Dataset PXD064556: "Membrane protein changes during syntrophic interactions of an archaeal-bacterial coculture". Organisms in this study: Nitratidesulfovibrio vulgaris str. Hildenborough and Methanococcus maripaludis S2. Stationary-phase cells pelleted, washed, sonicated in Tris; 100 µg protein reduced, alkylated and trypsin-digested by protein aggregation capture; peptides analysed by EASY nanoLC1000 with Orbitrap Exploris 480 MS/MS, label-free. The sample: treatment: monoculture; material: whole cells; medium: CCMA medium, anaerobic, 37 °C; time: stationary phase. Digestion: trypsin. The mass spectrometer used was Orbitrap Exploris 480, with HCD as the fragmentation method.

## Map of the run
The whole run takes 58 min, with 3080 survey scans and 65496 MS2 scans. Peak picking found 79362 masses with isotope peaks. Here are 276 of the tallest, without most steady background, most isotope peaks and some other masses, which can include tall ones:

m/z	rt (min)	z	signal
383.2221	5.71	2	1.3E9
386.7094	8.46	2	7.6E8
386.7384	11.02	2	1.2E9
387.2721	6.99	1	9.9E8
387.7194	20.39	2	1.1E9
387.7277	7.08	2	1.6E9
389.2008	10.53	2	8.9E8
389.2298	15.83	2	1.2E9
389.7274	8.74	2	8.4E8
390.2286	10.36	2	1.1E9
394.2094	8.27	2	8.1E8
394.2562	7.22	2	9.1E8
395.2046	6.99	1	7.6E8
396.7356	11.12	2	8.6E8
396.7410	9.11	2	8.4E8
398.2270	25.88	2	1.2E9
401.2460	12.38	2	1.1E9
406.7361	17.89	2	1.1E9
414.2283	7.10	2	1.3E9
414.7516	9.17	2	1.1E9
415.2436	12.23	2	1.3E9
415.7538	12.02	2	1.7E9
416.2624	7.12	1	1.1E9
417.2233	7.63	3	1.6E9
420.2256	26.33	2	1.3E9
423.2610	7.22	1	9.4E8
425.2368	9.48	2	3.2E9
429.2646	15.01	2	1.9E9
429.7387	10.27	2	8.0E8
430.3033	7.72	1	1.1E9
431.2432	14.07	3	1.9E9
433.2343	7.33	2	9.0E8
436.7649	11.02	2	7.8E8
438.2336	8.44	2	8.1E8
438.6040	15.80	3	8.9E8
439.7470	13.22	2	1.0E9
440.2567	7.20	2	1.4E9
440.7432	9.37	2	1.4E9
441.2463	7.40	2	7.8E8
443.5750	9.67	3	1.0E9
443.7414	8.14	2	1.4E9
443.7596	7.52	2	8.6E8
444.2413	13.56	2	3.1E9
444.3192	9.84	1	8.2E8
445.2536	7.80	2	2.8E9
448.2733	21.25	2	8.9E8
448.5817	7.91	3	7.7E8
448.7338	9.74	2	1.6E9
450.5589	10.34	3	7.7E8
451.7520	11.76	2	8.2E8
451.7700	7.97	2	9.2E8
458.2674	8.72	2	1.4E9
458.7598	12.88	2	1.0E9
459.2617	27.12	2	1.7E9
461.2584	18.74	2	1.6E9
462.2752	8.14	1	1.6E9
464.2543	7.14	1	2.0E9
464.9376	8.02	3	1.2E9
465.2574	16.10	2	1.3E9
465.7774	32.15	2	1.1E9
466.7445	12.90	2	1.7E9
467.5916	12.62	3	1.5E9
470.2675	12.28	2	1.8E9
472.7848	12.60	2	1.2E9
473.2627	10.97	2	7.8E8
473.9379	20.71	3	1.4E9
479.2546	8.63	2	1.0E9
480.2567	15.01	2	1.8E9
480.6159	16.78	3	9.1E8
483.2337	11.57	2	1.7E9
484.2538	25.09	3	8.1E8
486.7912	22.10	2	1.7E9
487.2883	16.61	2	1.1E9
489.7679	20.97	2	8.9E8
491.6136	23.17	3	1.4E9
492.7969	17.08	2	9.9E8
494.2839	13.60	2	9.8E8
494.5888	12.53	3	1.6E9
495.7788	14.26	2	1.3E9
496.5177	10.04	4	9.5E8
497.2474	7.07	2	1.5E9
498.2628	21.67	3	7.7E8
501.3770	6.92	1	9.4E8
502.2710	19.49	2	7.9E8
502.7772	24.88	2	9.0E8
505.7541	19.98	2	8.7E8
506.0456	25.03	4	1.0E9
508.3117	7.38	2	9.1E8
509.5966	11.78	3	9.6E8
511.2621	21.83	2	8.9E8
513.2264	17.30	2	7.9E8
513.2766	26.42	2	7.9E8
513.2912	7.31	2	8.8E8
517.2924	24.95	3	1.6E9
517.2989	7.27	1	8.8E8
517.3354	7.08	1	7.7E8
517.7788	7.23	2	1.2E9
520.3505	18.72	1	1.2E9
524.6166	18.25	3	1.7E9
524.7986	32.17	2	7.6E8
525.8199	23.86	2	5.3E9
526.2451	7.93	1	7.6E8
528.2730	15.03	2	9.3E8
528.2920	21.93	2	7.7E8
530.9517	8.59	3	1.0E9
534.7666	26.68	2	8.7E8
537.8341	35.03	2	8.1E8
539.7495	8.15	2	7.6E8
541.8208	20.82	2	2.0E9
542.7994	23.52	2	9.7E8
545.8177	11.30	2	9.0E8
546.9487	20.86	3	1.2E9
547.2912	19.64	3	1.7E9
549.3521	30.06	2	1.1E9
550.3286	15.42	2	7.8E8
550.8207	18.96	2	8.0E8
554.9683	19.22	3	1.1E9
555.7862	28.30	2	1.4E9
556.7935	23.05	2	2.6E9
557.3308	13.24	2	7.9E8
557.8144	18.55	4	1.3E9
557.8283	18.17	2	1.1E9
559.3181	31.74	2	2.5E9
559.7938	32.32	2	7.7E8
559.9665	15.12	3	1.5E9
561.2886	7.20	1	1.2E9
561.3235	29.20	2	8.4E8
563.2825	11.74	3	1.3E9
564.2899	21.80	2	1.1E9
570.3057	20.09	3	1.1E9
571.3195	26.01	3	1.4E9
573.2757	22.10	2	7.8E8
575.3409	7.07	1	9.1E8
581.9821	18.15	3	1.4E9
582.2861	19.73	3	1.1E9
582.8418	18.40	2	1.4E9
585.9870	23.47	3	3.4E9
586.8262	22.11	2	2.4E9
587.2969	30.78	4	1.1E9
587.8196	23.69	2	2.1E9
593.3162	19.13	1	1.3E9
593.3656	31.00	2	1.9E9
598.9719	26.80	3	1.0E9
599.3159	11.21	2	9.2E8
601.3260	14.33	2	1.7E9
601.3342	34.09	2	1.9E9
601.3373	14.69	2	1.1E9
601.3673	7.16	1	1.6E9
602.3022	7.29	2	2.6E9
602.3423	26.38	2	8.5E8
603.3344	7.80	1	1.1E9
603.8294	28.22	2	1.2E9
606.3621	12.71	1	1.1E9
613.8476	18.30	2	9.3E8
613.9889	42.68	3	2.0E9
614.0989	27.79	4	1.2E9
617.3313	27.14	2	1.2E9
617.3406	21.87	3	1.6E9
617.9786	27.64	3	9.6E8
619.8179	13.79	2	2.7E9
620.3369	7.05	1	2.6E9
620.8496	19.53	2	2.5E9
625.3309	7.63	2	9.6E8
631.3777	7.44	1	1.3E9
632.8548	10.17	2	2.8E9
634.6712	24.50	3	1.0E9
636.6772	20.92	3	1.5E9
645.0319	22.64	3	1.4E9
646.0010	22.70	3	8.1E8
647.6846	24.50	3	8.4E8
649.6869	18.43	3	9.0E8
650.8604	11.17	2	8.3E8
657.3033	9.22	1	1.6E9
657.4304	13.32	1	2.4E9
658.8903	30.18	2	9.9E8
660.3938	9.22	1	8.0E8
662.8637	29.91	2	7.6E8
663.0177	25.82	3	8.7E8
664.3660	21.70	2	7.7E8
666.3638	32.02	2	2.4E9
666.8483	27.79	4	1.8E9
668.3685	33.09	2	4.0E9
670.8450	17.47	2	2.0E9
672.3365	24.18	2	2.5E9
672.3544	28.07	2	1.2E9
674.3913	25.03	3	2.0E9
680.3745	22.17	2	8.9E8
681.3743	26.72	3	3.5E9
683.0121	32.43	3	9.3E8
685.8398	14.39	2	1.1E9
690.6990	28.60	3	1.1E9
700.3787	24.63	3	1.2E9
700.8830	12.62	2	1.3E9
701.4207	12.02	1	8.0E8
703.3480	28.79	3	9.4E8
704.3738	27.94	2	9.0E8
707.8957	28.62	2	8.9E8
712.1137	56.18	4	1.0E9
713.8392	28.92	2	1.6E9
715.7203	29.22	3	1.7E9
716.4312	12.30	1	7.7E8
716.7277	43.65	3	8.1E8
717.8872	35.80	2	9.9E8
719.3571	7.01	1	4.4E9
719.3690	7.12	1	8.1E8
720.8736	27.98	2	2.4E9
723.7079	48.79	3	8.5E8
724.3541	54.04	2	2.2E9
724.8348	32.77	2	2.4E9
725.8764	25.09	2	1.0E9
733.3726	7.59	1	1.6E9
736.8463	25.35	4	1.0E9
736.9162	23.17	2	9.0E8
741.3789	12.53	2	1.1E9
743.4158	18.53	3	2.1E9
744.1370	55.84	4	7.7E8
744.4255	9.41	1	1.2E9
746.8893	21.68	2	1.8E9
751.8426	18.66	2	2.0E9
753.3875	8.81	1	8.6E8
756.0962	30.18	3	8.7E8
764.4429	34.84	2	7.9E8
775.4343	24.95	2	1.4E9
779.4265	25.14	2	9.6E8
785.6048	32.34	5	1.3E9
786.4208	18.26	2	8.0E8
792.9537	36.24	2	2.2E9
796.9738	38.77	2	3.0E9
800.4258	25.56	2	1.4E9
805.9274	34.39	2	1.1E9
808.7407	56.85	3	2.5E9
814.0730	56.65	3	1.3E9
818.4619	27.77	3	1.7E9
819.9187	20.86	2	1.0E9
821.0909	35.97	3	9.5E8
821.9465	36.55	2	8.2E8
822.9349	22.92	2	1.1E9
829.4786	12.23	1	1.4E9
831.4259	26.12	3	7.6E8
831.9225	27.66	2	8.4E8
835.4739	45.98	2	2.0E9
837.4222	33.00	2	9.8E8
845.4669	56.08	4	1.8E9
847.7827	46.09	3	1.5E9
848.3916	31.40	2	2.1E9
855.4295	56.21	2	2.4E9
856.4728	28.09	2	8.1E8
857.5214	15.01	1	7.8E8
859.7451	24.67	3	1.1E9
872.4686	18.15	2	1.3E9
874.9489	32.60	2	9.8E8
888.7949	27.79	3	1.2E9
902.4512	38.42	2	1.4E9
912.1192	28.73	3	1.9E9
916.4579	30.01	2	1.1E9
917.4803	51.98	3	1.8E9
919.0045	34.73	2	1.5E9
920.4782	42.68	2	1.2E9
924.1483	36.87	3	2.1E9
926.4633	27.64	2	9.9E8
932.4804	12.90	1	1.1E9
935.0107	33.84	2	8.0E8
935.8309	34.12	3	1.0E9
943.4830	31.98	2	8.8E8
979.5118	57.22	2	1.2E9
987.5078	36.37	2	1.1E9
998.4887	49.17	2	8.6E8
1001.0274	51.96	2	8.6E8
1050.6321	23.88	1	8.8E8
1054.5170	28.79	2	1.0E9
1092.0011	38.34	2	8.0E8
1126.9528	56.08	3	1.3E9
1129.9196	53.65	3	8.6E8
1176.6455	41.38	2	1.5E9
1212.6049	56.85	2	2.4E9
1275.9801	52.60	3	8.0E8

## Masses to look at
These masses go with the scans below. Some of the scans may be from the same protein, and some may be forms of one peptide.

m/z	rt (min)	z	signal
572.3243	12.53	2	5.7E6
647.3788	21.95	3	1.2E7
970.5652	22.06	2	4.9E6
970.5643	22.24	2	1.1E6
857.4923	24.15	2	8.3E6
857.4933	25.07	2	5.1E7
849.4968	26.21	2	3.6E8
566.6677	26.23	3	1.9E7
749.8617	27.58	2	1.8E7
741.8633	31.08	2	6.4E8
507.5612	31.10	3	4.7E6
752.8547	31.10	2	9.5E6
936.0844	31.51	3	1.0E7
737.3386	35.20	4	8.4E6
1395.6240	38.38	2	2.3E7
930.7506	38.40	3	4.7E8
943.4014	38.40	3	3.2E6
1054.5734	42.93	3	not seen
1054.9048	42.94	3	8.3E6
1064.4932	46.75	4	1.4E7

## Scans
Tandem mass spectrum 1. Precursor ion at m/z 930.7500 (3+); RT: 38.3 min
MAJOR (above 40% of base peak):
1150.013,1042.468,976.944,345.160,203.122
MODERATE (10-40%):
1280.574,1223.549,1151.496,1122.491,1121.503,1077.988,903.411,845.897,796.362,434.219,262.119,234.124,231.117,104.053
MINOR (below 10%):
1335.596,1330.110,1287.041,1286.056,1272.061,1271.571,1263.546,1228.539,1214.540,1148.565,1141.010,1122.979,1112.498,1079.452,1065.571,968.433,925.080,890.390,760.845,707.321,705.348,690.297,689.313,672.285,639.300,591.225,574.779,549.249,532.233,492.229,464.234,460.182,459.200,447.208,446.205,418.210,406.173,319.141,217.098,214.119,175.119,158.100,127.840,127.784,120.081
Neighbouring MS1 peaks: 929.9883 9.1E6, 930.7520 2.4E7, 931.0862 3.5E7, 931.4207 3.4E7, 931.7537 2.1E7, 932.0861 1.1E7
Proposed sequence: MVNFGSAMFDVANEEGLASDRDQMR
Match confidence: very high, 99%
Other candidates: nothing close
Source protein: Adenylate kinase (adkA, Q6LYG0)
Fragment assignments:
y1: 175.119
y3: 434.219
y5: 705.348
y10²⁺: 574.779
y11²⁺: 639.300
y13²⁺: 760.845
y14²⁺: 796.362
y15²⁺: 845.897
y16²⁺: 903.411
y17²⁺: 976.944
y18²⁺: 1042.468
y19²⁺: 1077.988
y21²⁺: 1150.013
y22²⁺: 1223.549
y23²⁺: 1280.574
y24²⁺: 1330.110
b2: 231.117
b3: 345.160
b4: 492.229
b5: 549.249
b7: 707.321
b21²⁺: 1121.503
y7-NH3: 890.390
y17-NH3²⁺: 968.433
y21-H2O²⁺: 1141.010
y22-H2O²⁺: 1214.540
y23-H2O²⁺: 1271.571
y23-NH3²⁺: 1272.061
b7-H2O: 689.313
b7-NH3: 690.297
b21-H2O²⁺: 1112.498
a2: 203.122
a4: 464.234
prec-NH3³⁺: 925.080
internal VN: 214.119
internal NF-CO: 234.124
internal NF: 262.119
internal NFG: 319.141
internal NFGS: 406.173
internal VNFG: 418.210
imm M: 104.053
imm F: 120.081

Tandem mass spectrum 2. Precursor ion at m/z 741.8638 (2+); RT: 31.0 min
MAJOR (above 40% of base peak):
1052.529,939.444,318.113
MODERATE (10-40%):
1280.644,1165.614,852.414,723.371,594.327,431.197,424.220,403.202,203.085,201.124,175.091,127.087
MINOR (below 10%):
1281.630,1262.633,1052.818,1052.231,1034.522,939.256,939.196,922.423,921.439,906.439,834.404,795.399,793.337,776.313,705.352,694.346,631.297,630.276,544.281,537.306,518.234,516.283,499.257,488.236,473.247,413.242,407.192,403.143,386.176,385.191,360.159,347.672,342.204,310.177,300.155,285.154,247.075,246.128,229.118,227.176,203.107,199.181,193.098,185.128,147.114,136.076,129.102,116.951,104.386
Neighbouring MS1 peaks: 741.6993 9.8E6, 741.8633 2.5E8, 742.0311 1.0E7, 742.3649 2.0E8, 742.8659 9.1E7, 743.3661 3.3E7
Proposed sequence: AMDILSEEGLNYK
Match confidence: very high, 99%
Other candidates: nothing close
Source protein: Adenylate kinase (adkA, Q6LYG0)
Fragment assignments:
y1: 147.114
y2: 310.177
y3: 424.220
y4: 537.306
y5: 594.327
y6: 723.371
y7: 852.414
y8: 939.444
y9: 1052.529
y10: 1165.614
y11: 1280.644
b2: 203.085
b3: 318.113
b4: 431.197
b5: 544.281
y1-H2O: 129.102
y3-NH3: 407.192
y6-H2O: 705.352
y7-H2O: 834.404
y8-H2O: 921.439
y8-NH3: 922.423
y9-H2O: 1034.522
y11-H2O: 1262.633
a2: 175.091
a4: 403.202
a5: 516.283
internal IL-CO: 199.181
internal LS: 201.124
internal IL: 227.176
internal DI: 229.118
internal MD: 247.075
internal GLN: 285.154
internal EGL: 300.155
internal DIL: 342.204
internal MDI: 360.159
internal MDIL: 473.247
imm Y: 136.076

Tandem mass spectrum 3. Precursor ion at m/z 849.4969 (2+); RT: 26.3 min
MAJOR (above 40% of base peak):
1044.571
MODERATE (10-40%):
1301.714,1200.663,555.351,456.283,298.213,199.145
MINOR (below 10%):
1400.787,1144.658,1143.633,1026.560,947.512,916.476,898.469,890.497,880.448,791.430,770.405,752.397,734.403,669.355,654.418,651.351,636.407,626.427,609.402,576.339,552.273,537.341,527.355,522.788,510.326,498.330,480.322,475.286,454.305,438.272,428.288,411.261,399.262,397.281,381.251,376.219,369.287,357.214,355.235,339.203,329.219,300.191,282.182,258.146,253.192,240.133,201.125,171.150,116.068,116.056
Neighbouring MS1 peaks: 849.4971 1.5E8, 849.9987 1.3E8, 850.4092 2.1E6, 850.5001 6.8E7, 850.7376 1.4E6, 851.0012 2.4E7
Proposed sequence: VVVVTGVPGVGGTTVTQK
Match confidence: very high, 99%
Other candidates: nothing close
Source protein: Adenylate kinase (adkA, Q6LYG0)
Fragment assignments:
y3: 376.219
y4: 475.286
y5: 576.339
y7: 734.403
y8: 791.430
y9: 890.497
y10: 947.512
y11: 1044.571
y11²⁺: 522.788
y12: 1143.633
y13: 1200.663
y14: 1301.714
y14²⁺: 651.351
y15: 1400.787
b2: 199.145
b3: 298.213
b4: 397.281
b5: 498.330
b6: 555.351
b7: 654.418
y2-NH3: 258.146
y11-H2O: 1026.560
b5-H2O: 480.322
b6-H2O: 537.341
b7-H2O: 636.407
a2: 171.150
a4: 369.287
a6: 527.355
a7: 626.427
internal VT: 201.125
internal VVT-H2O: 282.182
internal VVT: 300.191
internal VVTG: 357.214
internal VVVT: 399.262

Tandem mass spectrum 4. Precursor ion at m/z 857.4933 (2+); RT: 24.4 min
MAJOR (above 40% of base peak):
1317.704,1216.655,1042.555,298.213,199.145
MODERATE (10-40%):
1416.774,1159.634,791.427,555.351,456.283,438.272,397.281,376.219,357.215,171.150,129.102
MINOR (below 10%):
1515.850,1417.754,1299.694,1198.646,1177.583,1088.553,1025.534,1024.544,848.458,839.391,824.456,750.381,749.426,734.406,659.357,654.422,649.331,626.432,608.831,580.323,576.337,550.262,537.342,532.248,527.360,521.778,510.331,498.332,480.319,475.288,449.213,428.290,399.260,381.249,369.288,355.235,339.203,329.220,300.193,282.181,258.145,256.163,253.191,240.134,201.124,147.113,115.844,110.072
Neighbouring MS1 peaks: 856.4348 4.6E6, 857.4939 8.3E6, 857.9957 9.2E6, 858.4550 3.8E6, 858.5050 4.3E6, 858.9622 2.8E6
Against scan 3, the neutral mass is about 15.99 Da heavier. The peaks in common include scan 3's b5, b6, b7, y3, y4, y5, y7 and y8. Shifted by that mass, divided by the ion's charge: scan 3's y12 to 1159.634, y13 to 1216.655, y14 to 1317.704, y14²⁺ to 659.357, y15 to 1416.774.
Proposed sequence: VVVVTGVP(+15.99)GVGGTTVTQK
Match confidence: moderate, 70%
Other candidates: other - very low, 30%
Source protein: Adenylate kinase (adkA, Q6LYG0), if the peptide is right
Fragment assignments:
y1: 147.113
y3: 376.219
y4: 475.288
y5: 576.337
y7: 734.406
y8: 791.427
y12: 1159.634
y12²⁺: 580.323
y13: 1216.655
y13²⁺: 608.831
y14: 1317.704
y14²⁺: 659.357
y15: 1416.774
y16: 1515.850
b2: 199.145
b3: 298.213
b4: 397.281
b5: 498.332
b6: 555.351
b7: 654.422
y1-H2O: 129.102
y2-NH3: 258.145
y11-H2O: 1042.555
y11-H2O²⁺: 521.778
y13-H2O: 1198.646
y14-H2O: 1299.694
y16-H2O²⁺: 749.426
b5-H2O: 480.319
b6-H2O: 537.342
a2: 171.150
a4: 369.288
a6: 527.360
internal VT: 201.124
internal VVT-H2O: 282.181
internal VVT: 300.193
internal VVTG: 357.215
internal VVVT: 399.260

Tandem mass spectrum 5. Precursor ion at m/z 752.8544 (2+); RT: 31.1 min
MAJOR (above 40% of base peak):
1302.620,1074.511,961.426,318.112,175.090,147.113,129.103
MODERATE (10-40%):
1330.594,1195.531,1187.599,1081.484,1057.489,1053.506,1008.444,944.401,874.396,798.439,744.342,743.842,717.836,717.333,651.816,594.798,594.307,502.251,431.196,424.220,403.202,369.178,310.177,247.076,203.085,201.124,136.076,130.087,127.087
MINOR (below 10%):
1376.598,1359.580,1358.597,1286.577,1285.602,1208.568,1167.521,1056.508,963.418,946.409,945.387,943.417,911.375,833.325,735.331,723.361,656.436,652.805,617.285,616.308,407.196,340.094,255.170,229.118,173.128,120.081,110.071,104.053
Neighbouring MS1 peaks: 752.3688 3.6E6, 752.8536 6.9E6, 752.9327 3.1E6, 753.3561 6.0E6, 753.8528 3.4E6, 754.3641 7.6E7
Against scan 2, this peptide measures about 21.98 Da heavier. The peaks in common include scan 2's b2, b3, b4, y1, y2, y3 and y6. Shifted by that mass: scan 2's y7 to 874.396, y8 to 961.426, y9 to 1074.511, y10 to 1187.599, y11 to 1302.620.
Proposed sequence: AMDILSEEGLNYK, carrying a sodium ion in place of a proton (+21.982 Da) at an undetermined site
Match confidence: high, 90%
Other candidates: nothing close
Source protein: Adenylate kinase (adkA, Q6LYG0)
Fragment assignments:
y1: 147.113
y2: 310.177
y3: 424.220
y6: 723.361
y7: 874.396
y8: 961.426
y9: 1074.511
y10: 1187.599
y10²⁺: 594.307
y11: 1302.620
y11²⁺: 651.816
y12²⁺: 717.333
b2: 203.085
b3: 318.112
b4: 431.196
b8: 911.375
b10: 1081.484
b11: 1195.531
b12: 1358.597
y1-H2O: 129.103
y1-NH3: 130.087
y3-NH3: 407.196
y8-H2O: 943.417
y8-NH3: 944.401
y9-H2O: 1056.508
y9-NH3: 1057.489
y11-NH3: 1285.602
a2: 175.090
a4: 403.202
a12: 1330.594
prec-H2O²⁺: 743.842
prec-NH3²⁺: 744.342
internal LS-CO: 173.128
internal LS: 201.124
internal DI: 229.118
internal MD: 247.076
imm M: 104.053
imm Y: 136.076
y12²⁺ isotope: 717.836

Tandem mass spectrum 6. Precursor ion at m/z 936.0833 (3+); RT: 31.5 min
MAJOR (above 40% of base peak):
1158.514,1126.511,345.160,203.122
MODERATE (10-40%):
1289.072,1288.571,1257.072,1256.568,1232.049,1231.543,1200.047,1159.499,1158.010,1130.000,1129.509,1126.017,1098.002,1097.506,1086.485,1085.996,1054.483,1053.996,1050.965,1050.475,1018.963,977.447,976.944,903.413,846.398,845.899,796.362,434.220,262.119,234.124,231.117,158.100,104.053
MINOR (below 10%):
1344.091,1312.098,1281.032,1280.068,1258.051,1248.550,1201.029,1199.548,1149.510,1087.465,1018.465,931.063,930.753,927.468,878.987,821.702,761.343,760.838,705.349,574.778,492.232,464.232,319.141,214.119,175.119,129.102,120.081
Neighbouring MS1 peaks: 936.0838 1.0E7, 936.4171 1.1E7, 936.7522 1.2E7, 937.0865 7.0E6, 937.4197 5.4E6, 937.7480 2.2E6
Compared with scan 1, this peptide measures about 16.00 Da heavier. Shared peaks include scan 1's y3, y5, y10²⁺, y13²⁺, y14²⁺, y15²⁺, y16²⁺ and y17²⁺. Moved by the same mass, divided by the ion's charge: scan 1's b21²⁺ to 1129.509, y18²⁺ to 1050.475, y21²⁺ to 1158.010, y22²⁺ to 1231.543, y23²⁺ to 1288.571.
Proposed sequence: MVNFGSAM(+15.99)FDVANEEGLASDRDQMR
Match confidence: very high, 99%
Other candidates: nothing close
Source protein: Adenylate kinase (adkA, Q6LYG0)
Fragment assignments:
y1: 175.119
y3: 434.220
y5: 705.349
y10²⁺: 574.778
y13²⁺: 760.838
y14²⁺: 796.362
y15²⁺: 845.899
y16²⁺: 903.413
y17²⁺: 976.944
y18²⁺: 1050.475
y21²⁺: 1158.010
y22²⁺: 1231.543
y23²⁺: 1288.571
b2: 231.117
b3: 345.160
b4: 492.232
b21²⁺: 1129.509
y18-CH4SO²⁺: 1018.465
y21-CH4SO²⁺: 1126.017
y22-CH4SO²⁺: 1199.548
y23-CH4SO²⁺: 1256.568
a2: 203.122
a4: 464.232
internal NFG: 319.141
imm M: 104.053
imm F: 120.081
y13²⁺ isotope: 761.343
y15²⁺ isotope: 846.398
y17²⁺ isotope: 977.447
y18-CH4SO²⁺ isotope: 1018.963
y21-CH4SO²⁺ isotope: 1126.511
y21²⁺ isotope: 1158.514
y22-CH4SO²⁺ isotope: 1200.047
y22²⁺ isotope: 1232.049
y23-CH4SO²⁺ isotope: 1257.072

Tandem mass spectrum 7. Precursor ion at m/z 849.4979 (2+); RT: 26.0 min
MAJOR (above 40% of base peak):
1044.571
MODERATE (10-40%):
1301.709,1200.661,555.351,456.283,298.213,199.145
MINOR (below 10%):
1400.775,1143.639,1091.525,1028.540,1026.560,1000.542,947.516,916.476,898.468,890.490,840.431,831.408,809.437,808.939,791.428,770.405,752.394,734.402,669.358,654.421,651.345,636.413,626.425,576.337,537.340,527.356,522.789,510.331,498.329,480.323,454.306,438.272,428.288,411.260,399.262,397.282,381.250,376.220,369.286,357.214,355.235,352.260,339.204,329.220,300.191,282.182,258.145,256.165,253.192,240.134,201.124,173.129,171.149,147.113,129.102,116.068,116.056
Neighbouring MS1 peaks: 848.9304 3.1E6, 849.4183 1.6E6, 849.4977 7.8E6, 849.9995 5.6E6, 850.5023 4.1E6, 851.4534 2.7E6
The same precursor as scan 3 and at about the same time. Shared peaks include that scan's y9, y10, y11, y11²⁺, y12, y13, y14 and y15.
Proposed sequence: VVVVTGVPGVGGTTVTQK
Match confidence: very high, 99%
Other candidates: nothing close
Source protein: Adenylate kinase (adkA, Q6LYG0)
Fragment assignments:
y1: 147.113
y3: 376.220
y5: 576.337
y7: 734.402
y8: 791.428
y9: 890.490
y10: 947.516
y11: 1044.571
y11²⁺: 522.789
y12: 1143.639
y13: 1200.661
y14: 1301.709
y15: 1400.775
b2: 199.145
b3: 298.213
b4: 397.282
b5: 498.329
b6: 555.351
b7: 654.421
y1-H2O: 129.102
y2-NH3: 258.145
y11-H2O: 1026.560
b5-H2O: 480.323
b6-H2O: 537.340
b7-H2O: 636.413
a2: 171.149
a4: 369.286
a6: 527.356
a7: 626.425
internal VT-CO: 173.129
internal VT: 201.124
internal VVT-H2O: 282.182
internal VVT: 300.191
internal VVTG: 357.214
internal VVVT: 399.262

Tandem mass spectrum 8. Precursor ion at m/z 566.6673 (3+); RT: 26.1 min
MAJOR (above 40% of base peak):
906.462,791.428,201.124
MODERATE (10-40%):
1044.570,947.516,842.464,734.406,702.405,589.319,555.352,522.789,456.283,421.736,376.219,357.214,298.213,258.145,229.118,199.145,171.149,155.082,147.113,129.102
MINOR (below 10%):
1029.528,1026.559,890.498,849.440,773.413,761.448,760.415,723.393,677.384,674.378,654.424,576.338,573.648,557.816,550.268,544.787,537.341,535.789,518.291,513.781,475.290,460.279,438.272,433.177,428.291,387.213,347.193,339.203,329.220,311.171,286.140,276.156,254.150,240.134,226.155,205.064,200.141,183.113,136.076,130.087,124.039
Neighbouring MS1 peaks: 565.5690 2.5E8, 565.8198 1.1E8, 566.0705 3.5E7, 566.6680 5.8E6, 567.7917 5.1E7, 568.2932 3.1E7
The same neutral mass as scan 3, in a different charge state and at about the same time. The peaks in common include that scan's y4, y5, y7, y8, y9, y10, y11 and y11²⁺.
Proposed sequence: VVVVTGVPGVGGTTVTQK
Match confidence: very high, 99%
Other candidates: nothing close
Source protein: Adenylate kinase (adkA, Q6LYG0)
Fragment assignments:
y1: 147.113
y3: 376.219
y4: 475.290
y5: 576.338
y6: 677.384
y7: 734.406
y8: 791.428
y9: 890.498
y10: 947.516
y11: 1044.570
y11²⁺: 522.789
b2: 199.145
b3: 298.213
b6: 555.352
b7: 654.424
y1-H2O: 129.102
y1-NH3: 130.087
y2-NH3: 258.145
y8-H2O: 773.413
y8-H2O²⁺: 387.213
y11-H2O: 1026.559
y11-H2O²⁺: 513.781
b6-H2O: 537.341
a2: 171.149
internal GVP: 254.150
internal GVPG: 311.171
internal VVTG: 357.214

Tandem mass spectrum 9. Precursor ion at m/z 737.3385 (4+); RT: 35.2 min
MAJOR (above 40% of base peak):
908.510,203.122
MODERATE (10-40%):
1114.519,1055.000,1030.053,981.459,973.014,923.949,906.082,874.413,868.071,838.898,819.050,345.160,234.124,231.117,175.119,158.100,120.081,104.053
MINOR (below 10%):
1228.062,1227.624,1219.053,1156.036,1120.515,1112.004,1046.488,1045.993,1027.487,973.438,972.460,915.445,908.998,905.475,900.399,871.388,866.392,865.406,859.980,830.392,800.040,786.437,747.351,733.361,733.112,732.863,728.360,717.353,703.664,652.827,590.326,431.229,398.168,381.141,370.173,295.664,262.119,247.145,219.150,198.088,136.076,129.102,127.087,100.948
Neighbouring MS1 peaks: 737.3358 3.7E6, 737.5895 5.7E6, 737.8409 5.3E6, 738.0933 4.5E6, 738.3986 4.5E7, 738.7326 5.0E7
Against scan 1, this peptide measures about 156.10 Da heavier. The peaks in common include that scan's b2, b3 and y1. Shifted by that mass, divided by the ion's charge: that scan's y3 to 590.326 (y4 here), y10²⁺ to 652.827 (y11²⁺ here), y11²⁺ to 717.353 (y12²⁺ here), y13²⁺ to 838.898 (y14²⁺ here), y14²⁺ to 874.413 (y15²⁺ here).
Proposed sequence: MVNFGSAMFDVANEEGLASDRDQMRR
Match confidence: very high, 99%
Other candidates: nothing close
Source protein: Adenylate kinase (adkA, Q6LYG0)
Fragment assignments:
y1: 175.119
y4: 590.326
y4²⁺: 295.664
y6²⁺: 431.229
y11²⁺: 652.827
y12²⁺: 717.353
y14²⁺: 838.898
y15²⁺: 874.413
y16²⁺: 923.949
y17²⁺: 981.459
y18²⁺: 1055.000
y18³⁺: 703.664
y19²⁺: 1120.515
y19³⁺: 747.351
y20²⁺: 1156.036
y21³⁺: 800.040
y22²⁺: 1228.062
y22³⁺: 819.050
y23³⁺: 868.071
y24³⁺: 906.082
b2: 231.117
b3: 345.160
y8-NH3: 1046.488
y14-NH3²⁺: 830.392
y15-H2O²⁺: 865.406
y16-NH3²⁺: 915.445
y17-H2O²⁺: 972.460
y18-H2O²⁺: 1045.993
y19-NH3²⁺: 1112.004
y22-H2O²⁺: 1219.053
a2: 203.122
internal NF-CO: 234.124
internal NF: 262.119
imm M: 104.053
imm F: 120.081

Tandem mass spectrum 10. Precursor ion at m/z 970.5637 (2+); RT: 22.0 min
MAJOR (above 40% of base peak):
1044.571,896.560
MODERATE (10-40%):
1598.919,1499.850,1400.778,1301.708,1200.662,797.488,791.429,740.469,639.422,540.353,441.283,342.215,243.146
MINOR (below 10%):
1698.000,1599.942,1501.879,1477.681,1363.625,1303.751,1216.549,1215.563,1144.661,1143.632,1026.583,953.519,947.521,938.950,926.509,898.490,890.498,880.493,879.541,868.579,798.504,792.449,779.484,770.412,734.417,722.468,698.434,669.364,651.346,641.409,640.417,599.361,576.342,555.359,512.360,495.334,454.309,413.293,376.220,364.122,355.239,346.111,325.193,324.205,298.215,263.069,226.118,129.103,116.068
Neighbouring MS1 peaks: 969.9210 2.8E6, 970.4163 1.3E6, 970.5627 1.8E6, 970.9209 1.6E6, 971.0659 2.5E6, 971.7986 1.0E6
Relative to scan 7, the neutral mass is about 242.13 Da heavier. The peaks in common include scan 7's y8, y9, y10, y11, y12, y13, y14 and y15. Shifted by that mass: scan 7's b2 to 441.283 (b4 here), b3 to 540.353 (b5 here), b4 to 639.422 (b6 here), b5 to 740.469 (b7 here), b6 to 797.488 (b8 here).
Proposed sequence: NKVVVVTGVPGVGGTTVTQK
Match confidence: very high, 99%
Other candidates: nothing close
Source protein: Adenylate kinase (adkA, Q6LYG0)
Fragment assignments:
y3: 376.220
y5: 576.342
y8: 791.429
y9: 890.498
y10: 947.521
y11: 1044.571
y12: 1143.632
y13: 1200.662
y14: 1301.708
y15: 1400.778
y16: 1499.850
y17: 1598.919
y18: 1698.000
b2: 243.146
b3: 342.215
b4: 441.283
b5: 540.353
b6: 639.422
b7: 740.469
b8: 797.488
b9: 896.560
y1-H2O: 129.103
b2-NH3: 226.118
b3-H2O: 324.205
b8-H2O: 779.484
b9-NH3: 879.541
a5: 512.360
internal VVV: 298.215

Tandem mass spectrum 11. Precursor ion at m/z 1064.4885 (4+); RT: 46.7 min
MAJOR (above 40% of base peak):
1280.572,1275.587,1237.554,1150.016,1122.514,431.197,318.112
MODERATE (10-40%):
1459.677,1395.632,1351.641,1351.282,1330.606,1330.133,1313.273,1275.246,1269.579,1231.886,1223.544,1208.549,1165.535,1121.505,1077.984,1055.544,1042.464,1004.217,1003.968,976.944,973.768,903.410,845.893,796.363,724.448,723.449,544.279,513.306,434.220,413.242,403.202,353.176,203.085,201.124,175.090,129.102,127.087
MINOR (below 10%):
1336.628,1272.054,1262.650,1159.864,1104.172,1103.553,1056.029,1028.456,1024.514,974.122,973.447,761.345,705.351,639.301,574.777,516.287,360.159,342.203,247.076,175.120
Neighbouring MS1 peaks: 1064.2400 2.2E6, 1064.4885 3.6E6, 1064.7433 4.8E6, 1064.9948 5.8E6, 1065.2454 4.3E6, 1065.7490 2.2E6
Proposed sequence: AMDILSEEGLNYKMVNFGSAMFDVANEEGLASDRDQMR via the M+1 peak
Match confidence: low, 60%
Other candidates: AMDILSEEGLN(+0.98)YKMVNFGSAMFDVANEEGLASDRDQMR - very low, 35%
Either deamidation, or the instrument picked a heavier isotope.
Source protein: Adenylate kinase (adkA, Q6LYG0)
Fragment assignments for the leading candidate:
y1: 175.120
y3: 434.220
y5: 705.351
y5²⁺: 353.176
y10²⁺: 574.777
y11²⁺: 639.301
y14²⁺: 796.363
y15²⁺: 845.893
y16²⁺: 903.410
y17²⁺: 976.944
y18²⁺: 1042.464
y19²⁺: 1077.984
y20²⁺: 1121.505
y21²⁺: 1150.016
y22²⁺: 1223.544
y23²⁺: 1280.572
y25²⁺: 1395.632
y26²⁺: 1459.677
y26³⁺: 973.447
y30³⁺: 1122.514
y31³⁺: 1165.535
y32³⁺: 1208.549
y33³⁺: 1237.554
y34³⁺: 1275.246
y36³⁺: 1351.282
b2: 203.085
b3: 318.112
b4: 431.197
b5: 544.279
b12: 1336.628
y23-NH3²⁺: 1272.054
a2: 175.090
a4: 403.202
a5: 516.287
internal LS: 201.124
internal MD: 247.076
internal DIL: 342.203
internal MDI: 360.159
y34³⁺ isotope: 1275.587

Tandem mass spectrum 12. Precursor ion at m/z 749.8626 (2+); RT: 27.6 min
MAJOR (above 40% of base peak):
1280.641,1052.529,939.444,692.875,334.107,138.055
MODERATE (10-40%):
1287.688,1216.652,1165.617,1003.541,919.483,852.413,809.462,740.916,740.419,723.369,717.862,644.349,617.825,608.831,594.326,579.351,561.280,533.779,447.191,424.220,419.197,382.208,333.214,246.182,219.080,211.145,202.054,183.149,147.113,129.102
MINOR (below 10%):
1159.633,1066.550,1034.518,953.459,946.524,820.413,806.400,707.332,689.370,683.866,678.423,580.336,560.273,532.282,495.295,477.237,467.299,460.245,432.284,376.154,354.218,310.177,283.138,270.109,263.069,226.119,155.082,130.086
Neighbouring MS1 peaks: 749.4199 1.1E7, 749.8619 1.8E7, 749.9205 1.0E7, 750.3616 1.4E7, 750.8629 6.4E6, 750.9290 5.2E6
Against scan 2, the neutral mass is about 16.00 Da heavier. Recurring here: that scan's y3, y5, y6, y7, y8, y9, y10 and y11. Moved by the same mass: scan 2's b2 to 219.080, b3 to 334.107, b4 to 447.191, b5 to 560.273.
Proposed sequence: AM(+15.99)DILSEEGLNYK
Match confidence: very high, 99%
Other candidates: nothing close
Source protein: Adenylate kinase (adkA, Q6LYG0)
Fragment assignments:
y1: 147.113
y2: 310.177
y3: 424.220
y5: 594.326
y6: 723.369
y7: 852.413
y8: 939.444
y9: 1052.529
y10: 1165.617
y11: 1280.641
b2: 219.080
b3: 334.107
b4: 447.191
b5: 560.273
y1-H2O: 129.102
y1-NH3: 130.086
y9-H2O: 1034.518
b2-CH4SO: 155.082
b3-CH4SO: 270.109
a4: 419.197
a5: 532.282
prec-CH4SO²⁺: 717.862
internal M(+15.99)D: 263.069
internal M(+15.99)DI: 376.154
Likely co-fragmented peptide: LPAGGVGHMVFVSVK (2+), giving b2 211.145, y2 246.182, y3 333.214, y4 432.284, b6 495.295, y5 579.351, y6 678.423, b8 689.370, y7 809.462, b9 820.413, b10 919.483, y8 946.524, y9 1003.541, b11 1066.550, y11 1159.633, y12 1216.652, y13 1287.688

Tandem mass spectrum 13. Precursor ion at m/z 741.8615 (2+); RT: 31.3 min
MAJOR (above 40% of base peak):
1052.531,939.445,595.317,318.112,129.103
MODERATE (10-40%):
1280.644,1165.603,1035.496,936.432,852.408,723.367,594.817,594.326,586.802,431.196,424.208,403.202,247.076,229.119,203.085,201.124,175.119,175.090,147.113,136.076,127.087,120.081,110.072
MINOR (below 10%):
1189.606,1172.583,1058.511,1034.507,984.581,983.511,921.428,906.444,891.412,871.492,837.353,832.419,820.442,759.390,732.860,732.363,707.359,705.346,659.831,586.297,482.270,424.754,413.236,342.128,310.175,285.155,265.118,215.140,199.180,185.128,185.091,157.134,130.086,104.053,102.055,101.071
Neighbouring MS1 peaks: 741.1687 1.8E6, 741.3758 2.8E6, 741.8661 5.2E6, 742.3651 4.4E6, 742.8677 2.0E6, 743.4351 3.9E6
Same precursor as scan 2 and at about the same time. Recurring here: that scan's y2, y5, y6, y7, y8, y9, y10 and y11.
Proposed sequence: AMDILSEEGLNYK
Match confidence: very high, 99%
Other candidates: nothing close
Source protein: Adenylate kinase (adkA, Q6LYG0)
Fragment assignments:
y1: 147.113
y2: 310.175
y5: 594.326
y6: 723.367
y7: 852.408
y8: 939.445
y9: 1052.531
y10: 1165.603
y11: 1280.644
b2: 203.085
b3: 318.112
b4: 431.196
y1-H2O: 129.103
y1-NH3: 130.086
y8-H2O: 921.428
y9-H2O: 1034.507
y9-NH3: 1035.496
a2: 175.090
a4: 403.202
prec-H2O²⁺: 732.860
internal LS: 201.124
internal DI: 229.119
internal MD: 247.076
internal GLN: 285.155
imm E: 102.055
imm M: 104.053
imm Y: 136.076

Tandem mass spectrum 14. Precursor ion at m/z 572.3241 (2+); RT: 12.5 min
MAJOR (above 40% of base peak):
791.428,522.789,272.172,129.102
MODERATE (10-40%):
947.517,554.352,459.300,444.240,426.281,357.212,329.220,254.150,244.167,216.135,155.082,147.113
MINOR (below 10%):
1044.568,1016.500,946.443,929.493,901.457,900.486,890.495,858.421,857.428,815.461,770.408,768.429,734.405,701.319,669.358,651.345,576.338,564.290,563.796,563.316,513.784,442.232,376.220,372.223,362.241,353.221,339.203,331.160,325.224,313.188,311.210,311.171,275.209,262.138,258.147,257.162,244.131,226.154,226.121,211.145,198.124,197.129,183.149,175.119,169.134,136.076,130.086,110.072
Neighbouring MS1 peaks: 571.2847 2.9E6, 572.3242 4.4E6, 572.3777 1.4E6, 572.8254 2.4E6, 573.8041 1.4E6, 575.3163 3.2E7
Against scan 3, the neutral mass is about 554.35 Da lighter. Shared peaks include scan 3's y3, y5, y7, y8, y9, y10, y11 and y11²⁺.
Proposed sequence: VPGVGGTTVTQK
Match confidence: very high, 99%
Other candidates: nothing close
Source protein: Adenylate kinase (adkA, Q6LYG0)
Fragment assignments:
y1: 147.113
y3: 376.220
y5: 576.338
y7: 734.405
y8: 791.428
y9: 890.495
y10: 947.517
y11: 1044.568
y11²⁺: 522.789
b2: 197.129
b3: 254.150
b4: 353.221
b8: 669.358
b9: 768.429
y1-H2O: 129.102
y1-NH3: 130.086
y2-H2O: 257.162
y2-NH3: 258.147
y11-H2O²⁺: 513.784
b8-H2O: 651.345
a2: 169.134
a3: 226.154
a4: 325.224
prec-H2O²⁺: 563.316
internal PG: 155.082
internal PGVG: 311.171

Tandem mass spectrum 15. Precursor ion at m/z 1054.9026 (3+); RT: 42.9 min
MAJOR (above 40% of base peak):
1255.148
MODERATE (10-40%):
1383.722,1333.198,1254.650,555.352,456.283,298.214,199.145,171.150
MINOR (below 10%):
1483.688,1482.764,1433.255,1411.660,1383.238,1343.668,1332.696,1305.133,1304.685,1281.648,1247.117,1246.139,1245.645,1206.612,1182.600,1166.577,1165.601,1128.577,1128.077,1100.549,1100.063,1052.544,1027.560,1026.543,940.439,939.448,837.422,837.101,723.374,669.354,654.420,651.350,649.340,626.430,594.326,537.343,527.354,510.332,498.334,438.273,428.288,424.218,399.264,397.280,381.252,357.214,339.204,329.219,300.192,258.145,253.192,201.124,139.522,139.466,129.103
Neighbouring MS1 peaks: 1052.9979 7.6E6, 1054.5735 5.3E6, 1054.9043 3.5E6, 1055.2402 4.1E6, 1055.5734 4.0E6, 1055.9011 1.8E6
Proposed sequence: VVVVTGVPGVGGTTVTQ(+0.98)KAMDILSEEGLNYK
Match confidence: low, 50%
Other candidates: other - low, 50%
Source protein: Adenylate kinase (adkA, Q6LYG0), if the peptide is right
Fragment assignments:
y3: 424.218
y5: 594.326
y6: 723.374
y8: 939.448
y9: 1052.544
y10: 1165.601
y12: 1411.660
y20²⁺: 1100.063
y21²⁺: 1128.577
y23²⁺: 1206.612
y24²⁺: 1255.148
y25²⁺: 1304.685
y26²⁺: 1333.198
y27²⁺: 1383.722
y28²⁺: 1433.255
y29²⁺: 1482.764
b2: 199.145
b3: 298.214
b4: 397.280
b5: 498.334
b6: 555.352
b7: 654.420
y1-H2O: 129.103
y24-H2O²⁺: 1246.139
b6-H2O: 537.343
a2: 171.150
a7: 626.430
internal VT: 201.124
internal Q(+0.98)K: 258.145
internal VVT: 300.192
internal VVTG: 357.214
internal VVVT: 399.264

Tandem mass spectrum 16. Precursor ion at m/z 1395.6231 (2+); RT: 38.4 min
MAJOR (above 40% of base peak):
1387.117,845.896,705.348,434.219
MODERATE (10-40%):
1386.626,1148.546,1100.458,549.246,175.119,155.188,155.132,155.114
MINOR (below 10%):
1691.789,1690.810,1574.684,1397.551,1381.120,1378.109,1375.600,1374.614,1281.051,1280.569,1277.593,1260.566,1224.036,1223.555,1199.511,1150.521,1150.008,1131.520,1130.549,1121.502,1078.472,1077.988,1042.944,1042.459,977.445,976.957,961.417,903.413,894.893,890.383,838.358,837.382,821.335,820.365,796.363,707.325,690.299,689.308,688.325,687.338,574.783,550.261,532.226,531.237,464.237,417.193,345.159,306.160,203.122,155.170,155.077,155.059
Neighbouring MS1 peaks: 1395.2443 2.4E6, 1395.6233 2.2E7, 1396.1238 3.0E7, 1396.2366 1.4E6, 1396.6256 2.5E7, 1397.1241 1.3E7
The same neutral mass as scan 1, in a different charge state and at about the same time. Recurring here: scan 1's y15²⁺, y16²⁺, y17²⁺, y18²⁺, y19²⁺, y21²⁺, y22²⁺ and y23²⁺.
Proposed sequence: MVNFGSAMFDVANEEGLASDRDQMR
Match confidence: very high, 99%
Other candidates: nothing close
Source protein: Adenylate kinase (adkA, Q6LYG0)
Fragment assignments:
y1: 175.119
y2: 306.160
y3: 434.219
y5: 705.348
y6: 820.365
y10: 1148.546
y11: 1277.593
y14²⁺: 796.363
y15: 1690.810
y15²⁺: 845.896
y16²⁺: 903.413
y17²⁺: 976.957
y18²⁺: 1042.459
y19²⁺: 1077.988
y21²⁺: 1150.008
y22²⁺: 1223.555
y23²⁺: 1280.569
b3: 345.159
b5: 549.246
b7: 707.325
b8: 838.358
b10: 1100.458
b11: 1199.511
b21²⁺: 1121.502
y3-NH3: 417.193
y5-H2O: 687.338
y5-NH3: 688.325
y7-NH3: 890.383
y8-NH3: 961.417
y10-H2O: 1130.549
y10-NH3: 1131.520
y11-NH3: 1260.566
y14-NH3: 1574.684
y15-NH3²⁺: 837.382
y16-NH3²⁺: 894.893
b5-H2O: 531.237
b5-NH3: 532.226
b7-H2O: 689.308
b7-NH3: 690.299
b8-NH3: 821.335
a2: 203.122
prec-H2O²⁺: 1386.626
prec-NH3²⁺: 1387.117

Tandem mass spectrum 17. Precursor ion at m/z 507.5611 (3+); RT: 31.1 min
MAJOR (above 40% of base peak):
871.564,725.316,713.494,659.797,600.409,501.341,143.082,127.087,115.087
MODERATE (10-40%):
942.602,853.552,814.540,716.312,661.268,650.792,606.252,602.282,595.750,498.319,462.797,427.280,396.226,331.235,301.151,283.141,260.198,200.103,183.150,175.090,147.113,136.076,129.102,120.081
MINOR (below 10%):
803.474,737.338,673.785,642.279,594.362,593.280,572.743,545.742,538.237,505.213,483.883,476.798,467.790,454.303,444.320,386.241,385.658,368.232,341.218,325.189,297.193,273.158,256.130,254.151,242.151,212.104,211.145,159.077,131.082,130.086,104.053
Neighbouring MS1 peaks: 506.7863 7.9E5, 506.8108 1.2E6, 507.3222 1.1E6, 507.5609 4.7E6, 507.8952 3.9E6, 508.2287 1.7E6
Proposed sequence: AMDILSEEGLNYK with a calcium ion in place of two protons (+37.947 Da); the site is not settled
Match confidence: low, 40%
Other candidates: other - low, 60%
Source protein: Adenylate kinase (adkA, Q6LYG0), if the peptide is right
Fragment assignments:
y1: 147.113
y9²⁺: 545.742
y10²⁺: 602.282
y11²⁺: 659.797
y12²⁺: 725.316
y12³⁺: 483.883
y1-H2O: 129.102
y1-NH3: 130.086
y10-H2O²⁺: 593.280
y11-H2O²⁺: 650.792
y12-H2O²⁺: 716.312
a2: 175.090
imm M: 104.053
imm Y: 136.076

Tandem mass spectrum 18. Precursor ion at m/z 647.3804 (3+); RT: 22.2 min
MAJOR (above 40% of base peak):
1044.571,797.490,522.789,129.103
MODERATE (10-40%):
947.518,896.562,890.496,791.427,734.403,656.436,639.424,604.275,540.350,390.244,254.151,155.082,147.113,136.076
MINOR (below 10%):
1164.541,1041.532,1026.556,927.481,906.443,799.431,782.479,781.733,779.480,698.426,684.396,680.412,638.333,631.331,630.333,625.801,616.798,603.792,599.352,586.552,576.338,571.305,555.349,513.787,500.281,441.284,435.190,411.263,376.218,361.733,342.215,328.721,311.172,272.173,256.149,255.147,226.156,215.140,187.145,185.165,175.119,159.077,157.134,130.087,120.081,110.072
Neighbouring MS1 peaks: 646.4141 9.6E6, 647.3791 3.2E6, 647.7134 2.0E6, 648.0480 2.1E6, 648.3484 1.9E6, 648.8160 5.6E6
The same neutral mass as scan 10, in a different charge state and at about the same time. The peaks in common include scan 10's b8, b9, y3, y5, y8, y9, y10 and y11.
Proposed sequence: NKVVVVTGVPGVGGTTVTQK
Match confidence: very high, 99%
Other candidates: nothing close
Source protein: Adenylate kinase (adkA, Q6LYG0)
Fragment assignments:
y1: 147.113
y3: 376.218
y5: 576.338
y7: 734.403
y8: 791.427
y9: 890.496
y10: 947.518
y11: 1044.571
y11²⁺: 522.789
b3: 342.215
b4: 441.284
b5: 540.350
b6: 639.424
b8: 797.490
b9: 896.562
y1-H2O: 129.103
y1-NH3: 130.087
y11-H2O: 1026.556
y11-H2O²⁺: 513.787
b7-H2O²⁺: 361.733
b8-H2O: 779.480
b8-H2O²⁺: 390.244
internal PG: 155.082
internal TG: 159.077
internal GVP: 254.151
internal GVPG: 311.172

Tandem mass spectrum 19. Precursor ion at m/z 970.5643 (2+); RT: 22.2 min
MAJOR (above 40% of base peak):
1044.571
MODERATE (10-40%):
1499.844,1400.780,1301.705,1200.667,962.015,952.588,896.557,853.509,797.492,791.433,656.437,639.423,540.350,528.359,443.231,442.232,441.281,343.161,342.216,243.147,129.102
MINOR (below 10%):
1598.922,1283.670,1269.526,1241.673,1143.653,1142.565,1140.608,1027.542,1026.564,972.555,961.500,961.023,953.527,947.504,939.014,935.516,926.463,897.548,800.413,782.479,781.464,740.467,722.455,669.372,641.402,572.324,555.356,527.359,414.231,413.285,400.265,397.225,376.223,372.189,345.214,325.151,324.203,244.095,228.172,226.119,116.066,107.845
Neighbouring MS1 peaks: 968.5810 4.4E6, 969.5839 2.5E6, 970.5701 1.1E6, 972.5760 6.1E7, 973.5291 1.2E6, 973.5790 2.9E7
Same precursor as scan 10 and at about the same time. The peaks in common include scan 10's y10, y11, y12, y13, y14, y15, y16 and y17.
Proposed sequence: NKVVVVTGVPGVGGTTVTQK
Match confidence: very high, 99%
Other candidates: nothing close
Source protein: Adenylate kinase (adkA, Q6LYG0)
Fragment assignments:
y3: 376.223
y8: 791.433
y10: 947.504
y11: 1044.571
y12: 1143.653
y12²⁺: 572.324
y13: 1200.667
y14: 1301.705
y15: 1400.780
y16: 1499.844
y17: 1598.922
b2: 243.147
b3: 342.216
b4: 441.281
b5: 540.350
b6: 639.423
b7: 740.467
b8: 797.492
b9: 896.557
y1-H2O: 129.102
y11-H2O: 1026.564
y11-NH3: 1027.542
b2-NH3: 226.119
b3-H2O: 324.203
b7-H2O: 722.455
internal KV: 228.172

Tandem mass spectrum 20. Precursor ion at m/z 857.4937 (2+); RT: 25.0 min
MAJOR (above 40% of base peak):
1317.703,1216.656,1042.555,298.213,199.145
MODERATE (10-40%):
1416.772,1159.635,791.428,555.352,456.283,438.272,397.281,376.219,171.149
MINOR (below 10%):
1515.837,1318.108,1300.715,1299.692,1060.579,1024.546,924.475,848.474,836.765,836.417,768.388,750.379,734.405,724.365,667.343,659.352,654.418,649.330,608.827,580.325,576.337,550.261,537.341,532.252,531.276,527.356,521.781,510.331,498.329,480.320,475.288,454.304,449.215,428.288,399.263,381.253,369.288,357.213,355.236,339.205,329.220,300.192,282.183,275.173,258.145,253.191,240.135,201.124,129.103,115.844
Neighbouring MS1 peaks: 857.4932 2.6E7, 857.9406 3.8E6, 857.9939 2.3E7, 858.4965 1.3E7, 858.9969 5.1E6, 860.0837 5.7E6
Relative to scan 7, the neutral mass is about 15.99 Da heavier. Shared peaks include scan 7's b4, b5, b6, b7, y3, y5, y7 and y8. Moved by the same mass: that scan's y12 to 1159.635, y13 to 1216.656, y14 to 1317.703, y15 to 1416.772.
Proposed sequence: VVVVTGVP(+15.99)GVGGTTVTQK
Match confidence: moderate, 70%
Other candidates: other - very low, 30%
Source protein: Adenylate kinase (adkA, Q6LYG0), if the peptide is right
Fragment assignments:
y2: 275.173
y3: 376.219
y4: 475.288
y5: 576.337
y7: 734.405
y8: 791.428
y12: 1159.635
y12²⁺: 580.325
y13: 1216.656
y13²⁺: 608.827
y14: 1317.703
y14²⁺: 659.352
y15: 1416.772
y16: 1515.837
b2: 199.145
b3: 298.213
b4: 397.281
b5: 498.329
b6: 555.352
b7: 654.418
y1-H2O: 129.103
y2-NH3: 258.145
y11-H2O: 1042.555
y11-H2O²⁺: 521.781
y14-H2O: 1299.692
b5-H2O: 480.320
b6-H2O: 537.341
a2: 171.149
a4: 369.288
a6: 527.356
internal VT: 201.124
internal VVT-H2O: 282.183
internal VVT: 300.192
internal VVTG: 357.213
internal VVVT: 399.263

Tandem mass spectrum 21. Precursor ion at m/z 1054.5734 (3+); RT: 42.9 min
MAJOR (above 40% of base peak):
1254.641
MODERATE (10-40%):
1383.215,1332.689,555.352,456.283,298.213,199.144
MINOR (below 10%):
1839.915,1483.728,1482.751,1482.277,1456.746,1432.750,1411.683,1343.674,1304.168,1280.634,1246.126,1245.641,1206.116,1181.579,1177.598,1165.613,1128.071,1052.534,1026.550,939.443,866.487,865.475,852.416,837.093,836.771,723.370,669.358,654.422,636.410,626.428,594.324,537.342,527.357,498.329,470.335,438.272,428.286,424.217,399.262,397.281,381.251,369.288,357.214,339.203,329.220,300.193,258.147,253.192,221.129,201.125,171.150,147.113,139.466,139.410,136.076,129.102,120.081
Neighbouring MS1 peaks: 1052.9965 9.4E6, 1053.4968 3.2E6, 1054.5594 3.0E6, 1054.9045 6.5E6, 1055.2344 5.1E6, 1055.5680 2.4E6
Relative to scan 7, the neutral mass is about 1463.72 Da heavier. Recurring here: scan 7's b2, b3, b4, b5, b6, b7 and y1. Moved by the same mass, divided by the ion's charge: scan 7's y3 to 1839.915 (y16 here), y11²⁺ to 1254.641 (y24²⁺ here).
Proposed sequence: VVVVTGVPGVGGTTVTQKAMDILSEEGLNYK
Match confidence: very high, 99%
Other candidates: nothing close
Source protein: Adenylate kinase (adkA, Q6LYG0)
Fragment assignments:
y1: 147.113
y3: 424.217
y5: 594.324
y6: 723.370
y7: 852.416
y8: 939.443
y9: 1052.534
y10: 1165.613
y11: 1280.634
y12: 1411.683
y16: 1839.915
y21²⁺: 1128.071
y22²⁺: 1177.598
y23²⁺: 1206.116
y24²⁺: 1254.641
y25²⁺: 1304.168
y26²⁺: 1332.689
y27²⁺: 1383.215
y28²⁺: 1432.750
y29²⁺: 1482.277
b2: 199.144
b3: 298.213
b4: 397.281
b5: 498.329
b6: 555.352
b7: 654.422
y1-H2O: 129.102
y24-H2O²⁺: 1245.641
y24-NH3²⁺: 1246.126
b6-H2O: 537.342
b7-H2O: 636.410
a2: 171.150
a4: 369.288
a5: 470.335
a6: 527.357
a7: 626.428
internal VT: 201.125
internal VTG: 258.147
internal VVT: 300.193
internal VVTG: 357.214
internal VVVT: 399.262
imm Y: 136.076

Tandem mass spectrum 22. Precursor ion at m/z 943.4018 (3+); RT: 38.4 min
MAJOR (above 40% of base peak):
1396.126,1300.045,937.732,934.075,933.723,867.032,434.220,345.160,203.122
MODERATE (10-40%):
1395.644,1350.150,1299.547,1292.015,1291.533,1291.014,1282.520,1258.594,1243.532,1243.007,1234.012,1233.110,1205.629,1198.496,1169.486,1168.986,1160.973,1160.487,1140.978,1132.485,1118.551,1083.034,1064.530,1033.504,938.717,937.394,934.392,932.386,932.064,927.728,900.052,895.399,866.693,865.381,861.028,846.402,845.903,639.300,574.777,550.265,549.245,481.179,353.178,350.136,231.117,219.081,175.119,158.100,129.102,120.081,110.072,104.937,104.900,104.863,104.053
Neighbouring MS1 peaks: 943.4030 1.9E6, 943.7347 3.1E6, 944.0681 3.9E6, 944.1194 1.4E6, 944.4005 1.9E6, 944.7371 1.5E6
Proposed sequence: MVNFGSAMFDVANEEGLASDRDQMR with a calcium ion in place of two protons (+37.947 Da); the site is not settled
Match confidence: low, 40%
Other candidates: other - low, 60%
Source protein: Adenylate kinase (adkA, Q6LYG0), if the peptide is right
Fragment assignments:
y1: 175.119
y3: 434.220
y5²⁺: 353.178
y10²⁺: 574.777
y11²⁺: 639.300
y15²⁺: 845.903
y21²⁺: 1168.986
y23²⁺: 1299.547
y23³⁺: 866.693
b2: 231.117
b3: 345.160
b5: 549.245
y22-NH3²⁺: 1234.012
y23-NH3²⁺: 1291.014
a2: 203.122
prec-H2O³⁺: 937.394
prec-NH3³⁺: 937.732
imm M: 104.053
imm F: 120.081

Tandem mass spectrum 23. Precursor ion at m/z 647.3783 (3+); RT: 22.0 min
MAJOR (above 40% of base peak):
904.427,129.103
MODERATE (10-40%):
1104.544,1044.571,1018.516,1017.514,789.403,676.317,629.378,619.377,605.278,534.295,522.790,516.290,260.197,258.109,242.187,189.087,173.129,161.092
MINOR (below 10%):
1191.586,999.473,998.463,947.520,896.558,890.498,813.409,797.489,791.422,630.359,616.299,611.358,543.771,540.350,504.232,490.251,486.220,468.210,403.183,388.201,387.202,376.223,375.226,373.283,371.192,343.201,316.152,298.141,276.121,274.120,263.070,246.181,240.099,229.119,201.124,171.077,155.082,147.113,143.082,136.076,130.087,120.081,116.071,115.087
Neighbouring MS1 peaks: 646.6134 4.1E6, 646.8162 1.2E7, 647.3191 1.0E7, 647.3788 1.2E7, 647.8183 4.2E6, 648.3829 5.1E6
The same neutral mass as scan 10, in a different charge state and at about the same time. The peaks in common include scan 10's b5, b8, b9, y3, y8, y9, y10 and y11.
Proposed sequence: NKVVVVTGVPGVGGTTVTQK
Match confidence: high, 90%
Other candidates: nothing close
Source protein: Adenylate kinase (adkA, Q6LYG0)
Fragment assignments:
y1: 147.113
y3: 376.223
y8: 791.422
y9: 890.498
y10: 947.520
y11: 1044.571
y11²⁺: 522.790
b5: 540.350
b8: 797.489
b9: 896.558
y1-H2O: 129.103
y1-NH3: 130.087
Likely co-fragmented peptide: TSSLDLADDEVK (2+), giving b2 189.087, y2 246.181, b3 276.121, y3 375.226, y4 490.251, b5 504.232, y5 605.278, y6 676.317, y7 789.403, y8 904.427, y9 1017.514, y10 1104.544

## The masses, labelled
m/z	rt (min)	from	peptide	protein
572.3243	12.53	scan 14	VPGVGGTTVTQK	adkA
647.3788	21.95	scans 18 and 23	NKVVVVTGVPGVGGTTVTQK	adkA
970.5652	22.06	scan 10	NKVVVVTGVPGVGGTTVTQK	adkA
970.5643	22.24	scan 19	NKVVVVTGVPGVGGTTVTQK	adkA
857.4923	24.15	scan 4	VVVVTGVP(+15.99)GVGGTTVTQK (uncertain)	adkA, if the peptide is right
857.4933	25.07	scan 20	VVVVTGVP(+15.99)GVGGTTVTQK (uncertain)	adkA, if the peptide is right
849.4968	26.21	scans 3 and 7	VVVVTGVPGVGGTTVTQK	adkA
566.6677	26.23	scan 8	VVVVTGVPGVGGTTVTQK	adkA
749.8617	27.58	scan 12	AM(+15.99)DILSEEGLNYK	adkA
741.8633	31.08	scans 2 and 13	AMDILSEEGLNYK	adkA
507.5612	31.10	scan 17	AMDILSEEGLNYK plus a calcium ion in place of two protons (+37.947 Da), site not determined (only a guess)	adkA, if the peptide is right
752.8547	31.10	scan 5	AMDILSEEGLNYK plus a sodium ion in place of a proton (+21.982 Da), site not determined	adkA
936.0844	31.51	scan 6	MVNFGSAM(+15.99)FDVANEEGLASDRDQMR	adkA
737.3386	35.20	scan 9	MVNFGSAMFDVANEEGLASDRDQMRR	adkA
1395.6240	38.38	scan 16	MVNFGSAMFDVANEEGLASDRDQMR	adkA
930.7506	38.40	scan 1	MVNFGSAMFDVANEEGLASDRDQMR	adkA
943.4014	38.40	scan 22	MVNFGSAMFDVANEEGLASDRDQMR with a calcium ion in place of two protons (+37.947 Da); the site is not settled (only a guess)	adkA, if the peptide is right
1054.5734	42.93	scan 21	VVVVTGVPGVGGTTVTQKAMDILSEEGLNYK	adkA
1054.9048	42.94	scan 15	VVVVTGVPGVGGTTVTQ(+0.98)KAMDILSEEGLNYK (only a guess)	adkA, if the peptide is right
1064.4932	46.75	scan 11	AMDILSEEGLNYKMVNFGSAMFDVANEEGLASDRDQMR via the M+1 peak (uncertain)	adkA

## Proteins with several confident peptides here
- Scans 1, 2, 3, 5, 6, 7, 8, 9, 10, 11, 12, 13, 14, 16, 18, 19, 21 and 23: 8 peptides of Adenylate kinase (adkA, Q6LYG0). These scans cover residues 3-61 of its 192 residues. Scans 4, 15, 17, 20 and 22 may belong here too.